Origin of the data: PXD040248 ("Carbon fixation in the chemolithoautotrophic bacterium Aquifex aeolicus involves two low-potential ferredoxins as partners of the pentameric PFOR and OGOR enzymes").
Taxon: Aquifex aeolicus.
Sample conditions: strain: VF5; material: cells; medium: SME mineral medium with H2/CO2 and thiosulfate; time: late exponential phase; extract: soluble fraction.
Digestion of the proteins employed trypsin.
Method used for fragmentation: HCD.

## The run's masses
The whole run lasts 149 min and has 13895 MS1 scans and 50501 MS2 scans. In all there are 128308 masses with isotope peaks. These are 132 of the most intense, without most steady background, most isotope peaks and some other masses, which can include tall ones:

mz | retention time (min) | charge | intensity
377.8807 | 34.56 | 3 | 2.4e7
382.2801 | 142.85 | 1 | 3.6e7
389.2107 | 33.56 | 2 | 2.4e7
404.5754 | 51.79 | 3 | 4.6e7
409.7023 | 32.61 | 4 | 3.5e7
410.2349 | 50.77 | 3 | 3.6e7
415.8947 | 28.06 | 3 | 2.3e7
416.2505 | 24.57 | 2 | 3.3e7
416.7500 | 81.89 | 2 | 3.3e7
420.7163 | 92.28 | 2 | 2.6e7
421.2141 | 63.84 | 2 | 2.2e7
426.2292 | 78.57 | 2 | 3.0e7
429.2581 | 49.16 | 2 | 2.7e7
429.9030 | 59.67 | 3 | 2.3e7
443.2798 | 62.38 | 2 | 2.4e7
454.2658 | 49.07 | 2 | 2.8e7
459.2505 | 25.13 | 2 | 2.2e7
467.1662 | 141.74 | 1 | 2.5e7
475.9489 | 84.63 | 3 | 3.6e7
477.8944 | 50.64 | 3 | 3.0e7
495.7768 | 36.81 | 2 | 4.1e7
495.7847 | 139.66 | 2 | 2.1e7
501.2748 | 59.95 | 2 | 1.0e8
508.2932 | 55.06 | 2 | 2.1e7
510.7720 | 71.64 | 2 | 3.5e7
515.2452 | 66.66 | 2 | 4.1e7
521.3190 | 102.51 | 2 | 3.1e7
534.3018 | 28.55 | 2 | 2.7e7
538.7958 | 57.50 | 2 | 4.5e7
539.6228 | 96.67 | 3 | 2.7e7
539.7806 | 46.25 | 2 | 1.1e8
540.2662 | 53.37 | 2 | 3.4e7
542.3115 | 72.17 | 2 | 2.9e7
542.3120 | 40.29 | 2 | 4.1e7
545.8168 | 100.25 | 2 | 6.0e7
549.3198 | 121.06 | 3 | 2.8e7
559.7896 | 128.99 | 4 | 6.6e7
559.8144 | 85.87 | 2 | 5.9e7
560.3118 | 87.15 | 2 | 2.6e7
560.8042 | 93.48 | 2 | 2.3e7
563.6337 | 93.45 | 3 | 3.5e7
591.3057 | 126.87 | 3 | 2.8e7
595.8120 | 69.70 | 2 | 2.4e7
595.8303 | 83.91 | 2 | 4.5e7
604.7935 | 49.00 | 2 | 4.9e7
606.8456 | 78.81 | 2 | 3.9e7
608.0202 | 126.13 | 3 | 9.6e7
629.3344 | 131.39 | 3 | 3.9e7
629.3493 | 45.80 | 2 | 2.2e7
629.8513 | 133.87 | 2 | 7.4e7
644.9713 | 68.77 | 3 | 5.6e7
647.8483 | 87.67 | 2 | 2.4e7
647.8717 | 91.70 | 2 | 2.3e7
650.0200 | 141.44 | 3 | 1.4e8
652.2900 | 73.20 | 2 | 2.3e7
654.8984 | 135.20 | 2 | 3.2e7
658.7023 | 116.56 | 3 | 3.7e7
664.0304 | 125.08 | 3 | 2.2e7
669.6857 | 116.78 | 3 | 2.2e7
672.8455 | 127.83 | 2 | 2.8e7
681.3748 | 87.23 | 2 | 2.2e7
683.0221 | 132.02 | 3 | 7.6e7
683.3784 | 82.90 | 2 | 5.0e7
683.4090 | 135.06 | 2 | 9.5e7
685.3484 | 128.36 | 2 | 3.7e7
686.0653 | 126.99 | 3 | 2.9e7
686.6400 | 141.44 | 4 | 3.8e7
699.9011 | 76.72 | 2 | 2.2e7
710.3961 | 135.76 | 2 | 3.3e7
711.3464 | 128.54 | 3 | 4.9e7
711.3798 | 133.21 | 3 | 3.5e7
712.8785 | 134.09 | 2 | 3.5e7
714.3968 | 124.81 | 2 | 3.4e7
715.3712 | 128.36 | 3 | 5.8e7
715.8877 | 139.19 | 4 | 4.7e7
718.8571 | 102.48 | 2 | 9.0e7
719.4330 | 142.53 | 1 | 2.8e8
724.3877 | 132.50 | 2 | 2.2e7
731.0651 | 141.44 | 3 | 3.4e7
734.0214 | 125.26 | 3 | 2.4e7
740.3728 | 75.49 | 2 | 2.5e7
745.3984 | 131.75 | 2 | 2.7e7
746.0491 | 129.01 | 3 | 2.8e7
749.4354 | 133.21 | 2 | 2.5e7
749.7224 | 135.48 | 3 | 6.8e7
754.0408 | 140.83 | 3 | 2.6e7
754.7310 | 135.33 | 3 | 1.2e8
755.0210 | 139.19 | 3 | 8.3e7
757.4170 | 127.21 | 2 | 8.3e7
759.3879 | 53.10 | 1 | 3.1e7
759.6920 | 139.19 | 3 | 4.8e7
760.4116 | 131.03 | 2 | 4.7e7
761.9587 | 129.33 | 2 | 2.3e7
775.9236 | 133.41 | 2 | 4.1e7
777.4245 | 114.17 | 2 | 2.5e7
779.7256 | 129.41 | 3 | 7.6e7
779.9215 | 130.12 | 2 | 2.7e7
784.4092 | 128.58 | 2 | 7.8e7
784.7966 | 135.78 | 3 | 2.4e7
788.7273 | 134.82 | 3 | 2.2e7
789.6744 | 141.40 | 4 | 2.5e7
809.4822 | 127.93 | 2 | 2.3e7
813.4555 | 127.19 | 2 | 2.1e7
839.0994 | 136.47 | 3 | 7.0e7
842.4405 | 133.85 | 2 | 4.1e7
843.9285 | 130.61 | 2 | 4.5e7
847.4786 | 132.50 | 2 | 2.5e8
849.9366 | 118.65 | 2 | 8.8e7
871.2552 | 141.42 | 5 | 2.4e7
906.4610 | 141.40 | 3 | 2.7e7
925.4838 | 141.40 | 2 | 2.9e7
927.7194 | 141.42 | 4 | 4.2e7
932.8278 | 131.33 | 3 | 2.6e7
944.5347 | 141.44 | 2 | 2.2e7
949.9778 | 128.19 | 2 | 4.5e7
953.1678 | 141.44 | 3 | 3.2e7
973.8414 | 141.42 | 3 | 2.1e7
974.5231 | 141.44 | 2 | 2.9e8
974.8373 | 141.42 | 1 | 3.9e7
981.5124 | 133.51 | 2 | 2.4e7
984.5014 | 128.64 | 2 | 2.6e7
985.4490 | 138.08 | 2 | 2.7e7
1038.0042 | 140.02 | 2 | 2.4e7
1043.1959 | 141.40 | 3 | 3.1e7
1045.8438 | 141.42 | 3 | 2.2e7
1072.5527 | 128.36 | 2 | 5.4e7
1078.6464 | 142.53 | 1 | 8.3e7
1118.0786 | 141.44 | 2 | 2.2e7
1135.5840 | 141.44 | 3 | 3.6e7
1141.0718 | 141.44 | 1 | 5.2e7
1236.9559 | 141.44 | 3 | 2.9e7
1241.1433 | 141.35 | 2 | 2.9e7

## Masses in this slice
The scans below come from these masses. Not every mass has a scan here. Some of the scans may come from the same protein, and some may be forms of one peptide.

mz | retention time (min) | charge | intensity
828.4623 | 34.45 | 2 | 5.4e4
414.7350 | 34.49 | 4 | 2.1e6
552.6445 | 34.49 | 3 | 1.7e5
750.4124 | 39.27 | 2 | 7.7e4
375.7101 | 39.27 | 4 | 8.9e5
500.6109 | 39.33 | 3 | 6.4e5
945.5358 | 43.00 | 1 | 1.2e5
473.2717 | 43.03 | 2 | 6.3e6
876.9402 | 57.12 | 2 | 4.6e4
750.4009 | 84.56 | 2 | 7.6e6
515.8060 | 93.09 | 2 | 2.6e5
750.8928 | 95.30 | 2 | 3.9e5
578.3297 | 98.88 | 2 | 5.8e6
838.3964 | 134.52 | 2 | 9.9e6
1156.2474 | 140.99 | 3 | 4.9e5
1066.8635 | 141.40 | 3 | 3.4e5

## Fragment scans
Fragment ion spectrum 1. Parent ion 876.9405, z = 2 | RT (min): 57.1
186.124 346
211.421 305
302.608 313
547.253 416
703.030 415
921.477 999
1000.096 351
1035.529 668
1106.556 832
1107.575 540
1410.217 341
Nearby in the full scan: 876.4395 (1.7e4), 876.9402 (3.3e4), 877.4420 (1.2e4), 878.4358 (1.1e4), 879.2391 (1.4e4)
Fragment matches:
- 921.477: y7
- 1035.529: y8
- 1106.556: y9
- 547.253: b5
- 186.124: a2
Assignment: VNGEFVANPTYEQRK at M+1
Match probability: 90%
Next best: none
Source protein: Polyribonucleotide nucleotidyltransferase (pnp, O66593)

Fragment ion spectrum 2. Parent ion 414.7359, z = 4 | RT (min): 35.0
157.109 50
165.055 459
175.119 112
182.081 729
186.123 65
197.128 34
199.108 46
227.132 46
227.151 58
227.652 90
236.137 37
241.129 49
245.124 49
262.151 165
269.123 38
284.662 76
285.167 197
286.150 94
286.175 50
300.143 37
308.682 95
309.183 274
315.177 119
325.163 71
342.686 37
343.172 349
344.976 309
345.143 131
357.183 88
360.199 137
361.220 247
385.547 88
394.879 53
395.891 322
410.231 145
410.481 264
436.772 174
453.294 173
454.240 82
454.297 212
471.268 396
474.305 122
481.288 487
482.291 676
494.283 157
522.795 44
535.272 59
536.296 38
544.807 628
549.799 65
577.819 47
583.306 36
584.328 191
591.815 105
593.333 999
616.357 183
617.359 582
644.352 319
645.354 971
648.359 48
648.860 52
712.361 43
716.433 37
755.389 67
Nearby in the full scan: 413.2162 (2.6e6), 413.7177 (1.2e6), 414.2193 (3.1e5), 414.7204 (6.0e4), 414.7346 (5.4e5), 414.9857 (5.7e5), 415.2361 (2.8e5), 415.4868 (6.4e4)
Fragment matches:
- 175.119: y1
- 262.151: y2
- 361.220: y3
- 474.305: y4
- 716.433: y6
- 436.772: y7++
- 494.283: y8++
- 544.807: y9++
- 593.333: y10++
- 395.891: y10+++
- 286.150: b2
- 343.172: b3
- 471.268: b4
- 236.137: b4++
- 284.662: b5++
- 535.272: b9++
- 357.183: b9+++
- 591.815: b10++
- 394.879: b10+++
- 648.359: b11++
- 157.109: y1-H2O
- 245.124: y2-NH3
- 536.296: y9-NH3++
- 584.328: y10-H2O++
- 269.123: b2-NH3
- 325.163: b3-H2O
- 454.240: b4-NH3
- 227.132: b4-H2O++
- 583.306: b10-NH3++
- 315.177: a3
- 410.231: parent-H2O++++
- 410.481: parent-NH3++++
- 186.123: int(GK)
- 199.108: int(PT)
- 712.361: int(PTDREI)
- 648.860: b11++ isotope
Assignment: REGKPTDREILVSR
Match probability: 99%
Next best: none
Source protein: Polyribonucleotide nucleotidyltransferase (pnp, O66593)

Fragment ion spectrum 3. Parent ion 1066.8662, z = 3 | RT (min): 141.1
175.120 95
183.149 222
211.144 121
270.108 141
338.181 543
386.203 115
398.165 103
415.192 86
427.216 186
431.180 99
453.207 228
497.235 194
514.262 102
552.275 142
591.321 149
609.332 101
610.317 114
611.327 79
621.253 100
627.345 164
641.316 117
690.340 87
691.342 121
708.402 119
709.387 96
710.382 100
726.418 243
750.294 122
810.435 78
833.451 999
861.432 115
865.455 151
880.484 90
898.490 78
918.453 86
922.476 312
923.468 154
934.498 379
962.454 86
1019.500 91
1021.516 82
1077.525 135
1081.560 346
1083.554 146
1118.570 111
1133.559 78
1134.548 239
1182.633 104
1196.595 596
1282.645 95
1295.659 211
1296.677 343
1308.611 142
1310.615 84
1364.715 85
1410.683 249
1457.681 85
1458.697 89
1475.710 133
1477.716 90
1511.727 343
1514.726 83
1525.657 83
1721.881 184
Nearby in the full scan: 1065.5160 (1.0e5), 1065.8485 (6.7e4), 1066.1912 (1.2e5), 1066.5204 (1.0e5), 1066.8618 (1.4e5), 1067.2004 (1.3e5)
Fragment matches:
- 175.120: y1
- 338.181: y2
- 453.207: y3
- 552.275: y4
- 833.451: y7
- 934.498: y8
- 1081.560: y9
- 1196.595: y10
- 1295.659: y11
- 1410.683: y12
- 1511.727: y13
- 1721.881: y15
- 861.432: y15++
- 1477.716: y27++
- 415.192: b5
- 514.262: b6
- 627.345: b7
- 726.418: b8
- 898.490: b10
- 1475.710: b15
- 398.165: b5-NH3
- 497.235: b6-NH3
- 609.332: b7-H2O
- 610.317: b7-NH3
- 708.402: b8-H2O
- 709.387: b8-NH3
- 810.435: b9-NH3
- 880.484: b10-H2O
- 1457.681: b15-H2O
- 1458.697: b15-NH3
- 183.149: int(PI-CO)
- 211.144: int(PI)
- 427.216: int(PITD)
- 641.316: int(PITDVD)
Assignment: QGGTAVLVTAVM(ox)SDEPITDVDFTPLAVDYR at M+2
Match probability: 99%
Next best: none
Source protein: Polyribonucleotide nucleotidyltransferase (pnp, O66593)

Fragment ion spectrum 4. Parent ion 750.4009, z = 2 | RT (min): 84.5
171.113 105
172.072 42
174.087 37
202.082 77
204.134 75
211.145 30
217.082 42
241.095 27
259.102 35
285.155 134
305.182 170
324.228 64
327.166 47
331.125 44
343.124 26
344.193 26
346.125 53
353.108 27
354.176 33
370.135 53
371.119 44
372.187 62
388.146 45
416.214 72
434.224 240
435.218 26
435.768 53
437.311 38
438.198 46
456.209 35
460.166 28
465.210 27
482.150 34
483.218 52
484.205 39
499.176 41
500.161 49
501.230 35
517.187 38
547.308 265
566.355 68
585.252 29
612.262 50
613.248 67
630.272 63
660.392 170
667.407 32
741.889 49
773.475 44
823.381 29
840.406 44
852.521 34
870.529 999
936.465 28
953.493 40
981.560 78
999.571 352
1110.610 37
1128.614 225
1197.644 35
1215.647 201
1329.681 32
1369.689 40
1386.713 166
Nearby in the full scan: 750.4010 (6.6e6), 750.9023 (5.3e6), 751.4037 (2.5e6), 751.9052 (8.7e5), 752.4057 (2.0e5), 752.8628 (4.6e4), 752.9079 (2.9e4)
Fragment matches:
- 204.134: y2
- 305.182: y3
- 434.224: y4
- 547.308: y5
- 660.392: y6
- 773.475: y7
- 870.529: y8
- 435.768: y8++
- 999.571: y9
- 1128.614: y10
- 1215.647: y11
- 1329.681: y12
- 1386.713: y13
- 171.113: b2
- 285.155: b3
- 372.187: b4
- 501.230: b5
- 630.272: b6
- 840.406: b8
- 953.493: b9
- 416.214: y4-H2O
- 852.521: y8-H2O
- 981.560: y9-H2O
- 1110.610: y10-H2O
- 1197.644: y11-H2O
- 1369.689: y13-NH3
- 354.176: b4-H2O
- 483.218: b5-H2O
- 484.205: b5-NH3
- 612.262: b6-H2O
- 613.248: b6-NH3
- 823.381: b8-NH3
- 936.465: b9-NH3
- 344.193: a4
- 741.889: parent-NH3++
- 172.072: int(GN)
- 174.087: int(NS-CO)
- 202.082: int(NS)
- 211.145: int(PI)
- 217.082: int(SE)
- 241.095: int(GNS-H2O)
- 259.102: int(GNS)
- 324.228: int(PII)
- 331.125: int(NSE)
- 346.125: int(SEE)
- 388.146: int(GNSE)
- 437.311: int(PIII)
- 460.166: int(NSEE)
- 566.355: int(PIIIE)
Assignment: IGNSEEPIIIETGK
Match probability: 99%
Next best: none
Source protein: Polyribonucleotide nucleotidyltransferase (pnp, O66593)

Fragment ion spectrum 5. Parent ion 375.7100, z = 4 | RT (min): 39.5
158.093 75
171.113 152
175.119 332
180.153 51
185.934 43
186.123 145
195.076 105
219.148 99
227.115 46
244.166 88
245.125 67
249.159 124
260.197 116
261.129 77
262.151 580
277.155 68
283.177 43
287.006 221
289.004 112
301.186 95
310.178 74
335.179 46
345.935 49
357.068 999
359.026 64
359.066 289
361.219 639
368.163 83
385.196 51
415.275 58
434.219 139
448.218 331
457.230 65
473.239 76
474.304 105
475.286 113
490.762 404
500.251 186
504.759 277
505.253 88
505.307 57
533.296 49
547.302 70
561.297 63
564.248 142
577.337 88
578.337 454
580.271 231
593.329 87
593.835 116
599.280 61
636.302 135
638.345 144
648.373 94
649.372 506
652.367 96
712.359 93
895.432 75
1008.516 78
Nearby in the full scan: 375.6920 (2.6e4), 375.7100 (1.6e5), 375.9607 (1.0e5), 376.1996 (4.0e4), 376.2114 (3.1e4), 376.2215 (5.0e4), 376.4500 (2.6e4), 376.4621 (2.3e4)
Against scan 2, this peptide measures about 156.10 Da lighter. Recurring here: scan 2's y1, y2, y3, y4 and y10++.
Fragment matches:
- 175.119: y1
- 262.151: y2
- 361.219: y3
- 474.304: y4
- 593.329: y10++
- 158.093: y1-NH3
- 245.125: y2-NH3
- 648.373: y11-H2O++
- 895.432: b8-H2O
- 448.218: b8-H2O++
- 1008.516: b9-H2O
- 504.759: b9-H2O++
- 505.253: b9-NH3++
- 561.297: b10-H2O++
- 283.177: int(GKP)
- 599.280: int(PTDRE)
- 712.359: int(PTDREI)
- 593.835: y10++ isotope
Assignment: EGKPTDREILVSR
Match probability: 99%
Next best: none
Source protein: Polyribonucleotide nucleotidyltransferase (pnp, O66593)

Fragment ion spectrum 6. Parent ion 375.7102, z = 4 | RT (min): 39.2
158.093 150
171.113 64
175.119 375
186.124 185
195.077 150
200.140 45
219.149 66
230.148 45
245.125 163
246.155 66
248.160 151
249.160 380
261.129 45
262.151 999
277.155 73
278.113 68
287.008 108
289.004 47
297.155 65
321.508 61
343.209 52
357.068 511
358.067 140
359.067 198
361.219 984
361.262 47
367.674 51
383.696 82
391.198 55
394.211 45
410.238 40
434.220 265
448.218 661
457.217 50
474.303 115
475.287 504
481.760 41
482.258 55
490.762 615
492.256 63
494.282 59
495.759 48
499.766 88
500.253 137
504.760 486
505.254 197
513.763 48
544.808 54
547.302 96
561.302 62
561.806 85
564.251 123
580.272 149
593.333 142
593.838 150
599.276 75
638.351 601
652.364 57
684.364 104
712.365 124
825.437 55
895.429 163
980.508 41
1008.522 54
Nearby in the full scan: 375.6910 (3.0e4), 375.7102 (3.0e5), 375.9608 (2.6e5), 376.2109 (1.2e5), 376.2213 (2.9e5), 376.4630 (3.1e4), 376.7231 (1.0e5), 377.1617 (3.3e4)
The same precursor as scan 5 and at about the same time. Shared peaks include that scan's y1, y2, y3, y4 and y10++.
Fragment matches:
- 175.119: y1
- 262.151: y2
- 361.219: y3
- 474.303: y4
- 494.282: y8++
- 544.808: y9++
- 593.333: y10++
- 457.217: b8++
- 513.763: b9++
- 158.093: y1-NH3
- 245.125: y2-NH3
- 343.209: y3-H2O
- 297.155: b3-H2O
- 394.211: b4-H2O
- 383.696: b7-H2O++
- 895.429: b8-H2O
- 448.218: b8-H2O++
- 504.760: b9-H2O++
- 505.254: b9-NH3++
- 561.302: b10-H2O++
- 186.124: int(GK)
- 599.276: int(PTDRE)
- 712.365: int(PTDREI)
- 561.806: b10-H2O++ isotope
- 593.838: y10++ isotope
Assignment: EGKPTDREILVSR
Match probability: 99%
Next best: none
Source protein: Polyribonucleotide nucleotidyltransferase (pnp, O66593)

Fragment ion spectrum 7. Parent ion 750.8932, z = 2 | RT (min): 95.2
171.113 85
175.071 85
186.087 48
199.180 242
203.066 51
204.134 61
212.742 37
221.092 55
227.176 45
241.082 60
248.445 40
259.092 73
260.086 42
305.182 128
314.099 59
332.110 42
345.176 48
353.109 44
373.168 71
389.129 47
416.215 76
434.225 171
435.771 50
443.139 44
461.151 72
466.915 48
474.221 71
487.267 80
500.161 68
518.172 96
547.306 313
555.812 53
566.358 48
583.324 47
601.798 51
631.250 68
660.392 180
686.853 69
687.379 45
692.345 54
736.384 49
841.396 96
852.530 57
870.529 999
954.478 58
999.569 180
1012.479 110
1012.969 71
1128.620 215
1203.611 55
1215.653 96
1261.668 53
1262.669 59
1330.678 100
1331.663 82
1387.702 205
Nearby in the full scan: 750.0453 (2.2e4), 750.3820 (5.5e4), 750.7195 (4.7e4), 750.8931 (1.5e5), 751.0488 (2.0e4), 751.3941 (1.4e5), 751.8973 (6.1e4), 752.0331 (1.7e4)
Relative to scan 4, the neutral mass is about 0.98 Da heavier. Recurring here: that scan's y4, y5, y6, y8, y8++, y9, y10 and y11. Moved by the same mass: scan 4's b4 to 373.168, b6 to 631.250, b8 to 841.396, b9 to 954.478, y12 to 1330.678.
Fragment matches:
- 204.134: y2
- 305.182: y3
- 434.225: y4
- 547.306: y5
- 660.392: y6
- 870.529: y8
- 435.771: y8++
- 999.569: y9
- 1128.620: y10
- 1215.653: y11
- 1330.678: y12
- 1387.702: y13
- 171.113: b2
- 373.168: b4
- 631.250: b6
- 841.396: b8
- 954.478: b9
- 416.215: y4-H2O
- 852.530: y8-H2O
- 555.812: y10-H2O++
- 345.176: a4
- 175.071: int(N(deam)S-CO)
- 199.180: int(II-CO)
- 203.066: int(N(deam)S)
- 227.176: int(II)
- 241.082: int(EE-H2O)
- 259.092: int(EE)
- 260.086: int(GN(deam)S)
- 314.099: int(N(deam)SE-H2O)
- 332.110: int(N(deam)SE)
- 389.129: int(GN(deam)SE)
- 461.151: int(N(deam)SEE)
- 566.358: int(PIIIE)
Assignment: IGN(deam)SEEPIIIETGK
Match probability: 99%
Next best: none
Source protein: Polyribonucleotide nucleotidyltransferase (pnp, O66593)

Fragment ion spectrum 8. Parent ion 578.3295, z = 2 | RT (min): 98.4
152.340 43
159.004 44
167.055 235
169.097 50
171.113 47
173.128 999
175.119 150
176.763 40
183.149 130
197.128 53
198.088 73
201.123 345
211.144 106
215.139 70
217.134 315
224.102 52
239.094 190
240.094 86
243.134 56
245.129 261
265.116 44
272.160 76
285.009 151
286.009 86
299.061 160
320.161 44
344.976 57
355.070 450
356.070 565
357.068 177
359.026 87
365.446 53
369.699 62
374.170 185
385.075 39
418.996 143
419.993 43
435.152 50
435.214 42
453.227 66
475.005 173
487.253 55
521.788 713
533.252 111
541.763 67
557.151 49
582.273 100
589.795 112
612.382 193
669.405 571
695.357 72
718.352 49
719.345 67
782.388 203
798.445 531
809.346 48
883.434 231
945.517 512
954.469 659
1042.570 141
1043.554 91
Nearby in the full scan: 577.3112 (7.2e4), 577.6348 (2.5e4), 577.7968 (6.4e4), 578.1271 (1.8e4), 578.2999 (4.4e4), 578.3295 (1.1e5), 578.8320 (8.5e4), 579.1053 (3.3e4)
Fragment matches:
- 175.119: y1
- 612.382: y6
- 669.405: y7
- 798.445: y8
- 945.517: y9
- 1042.570: y10
- 521.788: y10++
- 211.144: b2
- 487.253: b4
- 183.149: a2
- 374.170: int(PFE)
Assignment: IPFEGPIAGVR
Match probability: 99%
Next best: none
Source protein: Polyribonucleotide nucleotidyltransferase (pnp, O66593)
Another precursor seems to contribute: TVATSIEMFR (2+), giving b2 201.123, b3 272.160, y3 453.227, y4 582.273, y5 695.357, y6 782.388, y7 883.434, y8 954.469

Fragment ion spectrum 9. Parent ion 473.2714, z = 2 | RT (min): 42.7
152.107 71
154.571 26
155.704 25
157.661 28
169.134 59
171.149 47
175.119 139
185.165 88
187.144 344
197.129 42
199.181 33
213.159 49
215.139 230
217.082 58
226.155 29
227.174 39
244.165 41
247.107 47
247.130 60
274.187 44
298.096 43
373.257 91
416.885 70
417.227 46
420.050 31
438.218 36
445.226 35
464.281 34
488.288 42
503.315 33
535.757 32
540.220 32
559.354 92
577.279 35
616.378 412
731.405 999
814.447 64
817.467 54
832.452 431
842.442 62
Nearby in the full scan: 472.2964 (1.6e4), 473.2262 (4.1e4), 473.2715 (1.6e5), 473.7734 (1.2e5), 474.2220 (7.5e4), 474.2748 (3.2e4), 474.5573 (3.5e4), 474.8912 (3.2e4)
Fragment matches:
- 175.119: y1
- 274.187: y2
- 373.257: y3
- 559.354: y5
- 616.378: y6
- 731.405: y7
- 832.452: y8
- 215.139: b2
- 814.447: y8-H2O
- 197.129: b2-H2O
- 187.144: a2
- 217.082: int(TD)
Assignment: LTDGSVVVR
Match probability: 99%
Next best: none
Source protein: Polyribonucleotide nucleotidyltransferase (pnp, O66593)

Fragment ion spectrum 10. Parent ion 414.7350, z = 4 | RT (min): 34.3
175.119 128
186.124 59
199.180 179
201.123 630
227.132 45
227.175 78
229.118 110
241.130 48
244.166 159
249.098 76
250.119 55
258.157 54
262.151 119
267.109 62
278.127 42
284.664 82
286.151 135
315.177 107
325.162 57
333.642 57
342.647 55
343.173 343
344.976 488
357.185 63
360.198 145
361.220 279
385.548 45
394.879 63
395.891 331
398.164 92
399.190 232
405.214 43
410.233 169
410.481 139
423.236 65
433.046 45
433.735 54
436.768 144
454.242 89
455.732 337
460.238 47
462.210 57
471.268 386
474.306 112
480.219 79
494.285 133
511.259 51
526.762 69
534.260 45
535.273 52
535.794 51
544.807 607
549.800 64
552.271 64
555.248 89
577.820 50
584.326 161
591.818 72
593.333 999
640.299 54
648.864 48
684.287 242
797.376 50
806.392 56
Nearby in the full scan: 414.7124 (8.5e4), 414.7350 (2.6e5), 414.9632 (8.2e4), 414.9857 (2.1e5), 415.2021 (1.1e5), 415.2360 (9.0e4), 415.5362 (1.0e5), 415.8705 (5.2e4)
Same precursor as scan 2. Shared peaks include that scan's y2, y3, y4, y7++, y8++, y9++, y10++ and y10+++.
Fragment matches:
- 175.119: y1
- 262.151: y2
- 361.220: y3
- 474.306: y4
- 436.768: y7++
- 494.285: y8++
- 544.807: y9++
- 593.333: y10++
- 395.891: y10+++
- 286.151: b2
- 343.173: b3
- 471.268: b4
- 284.664: b5++
- 535.273: b9++
- 357.185: b9+++
- 591.818: b10++
- 394.879: b10+++
- 584.326: y10-H2O++
- 648.864: y11-NH3++
- 325.162: b3-H2O
- 454.242: b4-NH3
- 227.132: b4-H2O++
- 526.762: b9-NH3++
- 258.157: a2
- 315.177: a3
- 410.233: parent-H2O++++
- 410.481: parent-NH3++++
- 186.124: int(GK)
- 199.180: int(IL-CO)
- 227.175: int(IL)
Assignment: REGKPTDREILVSR
Match probability: 99%
Next best: none
Source protein: Polyribonucleotide nucleotidyltransferase (pnp, O66593)

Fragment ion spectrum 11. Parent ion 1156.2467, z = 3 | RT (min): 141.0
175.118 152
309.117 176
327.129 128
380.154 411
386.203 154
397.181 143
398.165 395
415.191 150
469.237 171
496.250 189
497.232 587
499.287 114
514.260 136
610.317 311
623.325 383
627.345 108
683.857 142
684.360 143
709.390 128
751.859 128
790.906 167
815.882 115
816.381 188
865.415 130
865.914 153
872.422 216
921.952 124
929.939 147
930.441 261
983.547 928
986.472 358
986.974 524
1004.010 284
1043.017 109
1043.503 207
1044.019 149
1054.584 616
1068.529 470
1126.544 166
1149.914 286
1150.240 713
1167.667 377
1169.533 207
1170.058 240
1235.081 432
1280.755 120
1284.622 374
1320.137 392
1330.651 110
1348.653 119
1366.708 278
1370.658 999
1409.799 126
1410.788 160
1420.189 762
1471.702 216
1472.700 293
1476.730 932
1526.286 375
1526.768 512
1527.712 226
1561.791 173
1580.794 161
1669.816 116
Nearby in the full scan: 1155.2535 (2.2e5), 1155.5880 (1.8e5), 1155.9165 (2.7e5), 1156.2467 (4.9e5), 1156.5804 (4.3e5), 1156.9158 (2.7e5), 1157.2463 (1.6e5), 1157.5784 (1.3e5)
Fragment matches:
- 175.118: y1
- 623.325: y4
- 610.317: y10++
- 1366.708: y11
- 683.857: y11++
- 1580.794: y13
- 790.906: y13++
- 1004.010: y17++
- 1068.529: y18++
- 1235.081: y21++
- 1284.622: y22++
- 1320.137: y23++
- 1370.658: y24++
- 1420.189: y25++
- 1476.730: y26++
- 1561.791: y28++
- 415.191: b5
- 514.260: b6
- 627.345: b7
- 1330.651: b14
- 327.129: b4-NH3
- 397.181: b5-H2O
- 398.165: b5-NH3
- 496.250: b6-H2O
- 497.232: b6-NH3
- 709.390: b8-NH3
- 1149.914: parent-H2O+++
- 1150.240: parent-NH3+++
- 684.360: y11++ isotope
Assignment: QGGTAVLVTAVMSDEPITDVDFTPLAVDYRER at M+1
Match probability: 99%
Next best: none
Source protein: Polyribonucleotide nucleotidyltransferase (pnp, O66593)

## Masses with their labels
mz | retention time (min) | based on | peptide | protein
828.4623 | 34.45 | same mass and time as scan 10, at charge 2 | REGKPTDREILVSR | pnp
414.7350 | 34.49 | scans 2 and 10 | REGKPTDREILVSR | pnp
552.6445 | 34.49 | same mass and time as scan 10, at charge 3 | REGKPTDREILVSR | pnp
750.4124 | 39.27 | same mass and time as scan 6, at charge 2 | EGKPTDREILVSR | pnp
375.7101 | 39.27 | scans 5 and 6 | EGKPTDREILVSR | pnp
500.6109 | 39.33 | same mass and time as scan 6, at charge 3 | EGKPTDREILVSR | pnp
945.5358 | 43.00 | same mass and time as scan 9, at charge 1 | LTDGSVVVR | pnp
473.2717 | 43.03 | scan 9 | LTDGSVVVR | pnp
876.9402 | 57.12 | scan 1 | VNGEFVANPTYEQRK at M+1 | pnp
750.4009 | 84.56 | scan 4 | IGNSEEPIIIETGK | pnp
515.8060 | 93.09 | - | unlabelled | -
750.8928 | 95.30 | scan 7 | IGN(deam)SEEPIIIETGK | pnp
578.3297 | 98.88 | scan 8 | IPFEGPIAGVR | pnp
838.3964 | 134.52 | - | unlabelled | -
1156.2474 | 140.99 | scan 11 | QGGTAVLVTAVMSDEPITDVDFTPLAVDYRER at M+1 | pnp
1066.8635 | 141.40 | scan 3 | QGGTAVLVTAVM(ox)SDEPITDVDFTPLAVDYR at M+2 | pnp

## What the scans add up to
- Scans 1, 2, 3, 4, 5, 6, 7, 8, 9, 10 and 11: 8 peptides of Polyribonucleotide nucleotidyltransferase (pnp, O66593). These scans cover residues 9-22, 26-66, 80-93, 143-153 and 157-171 of its 775 residues.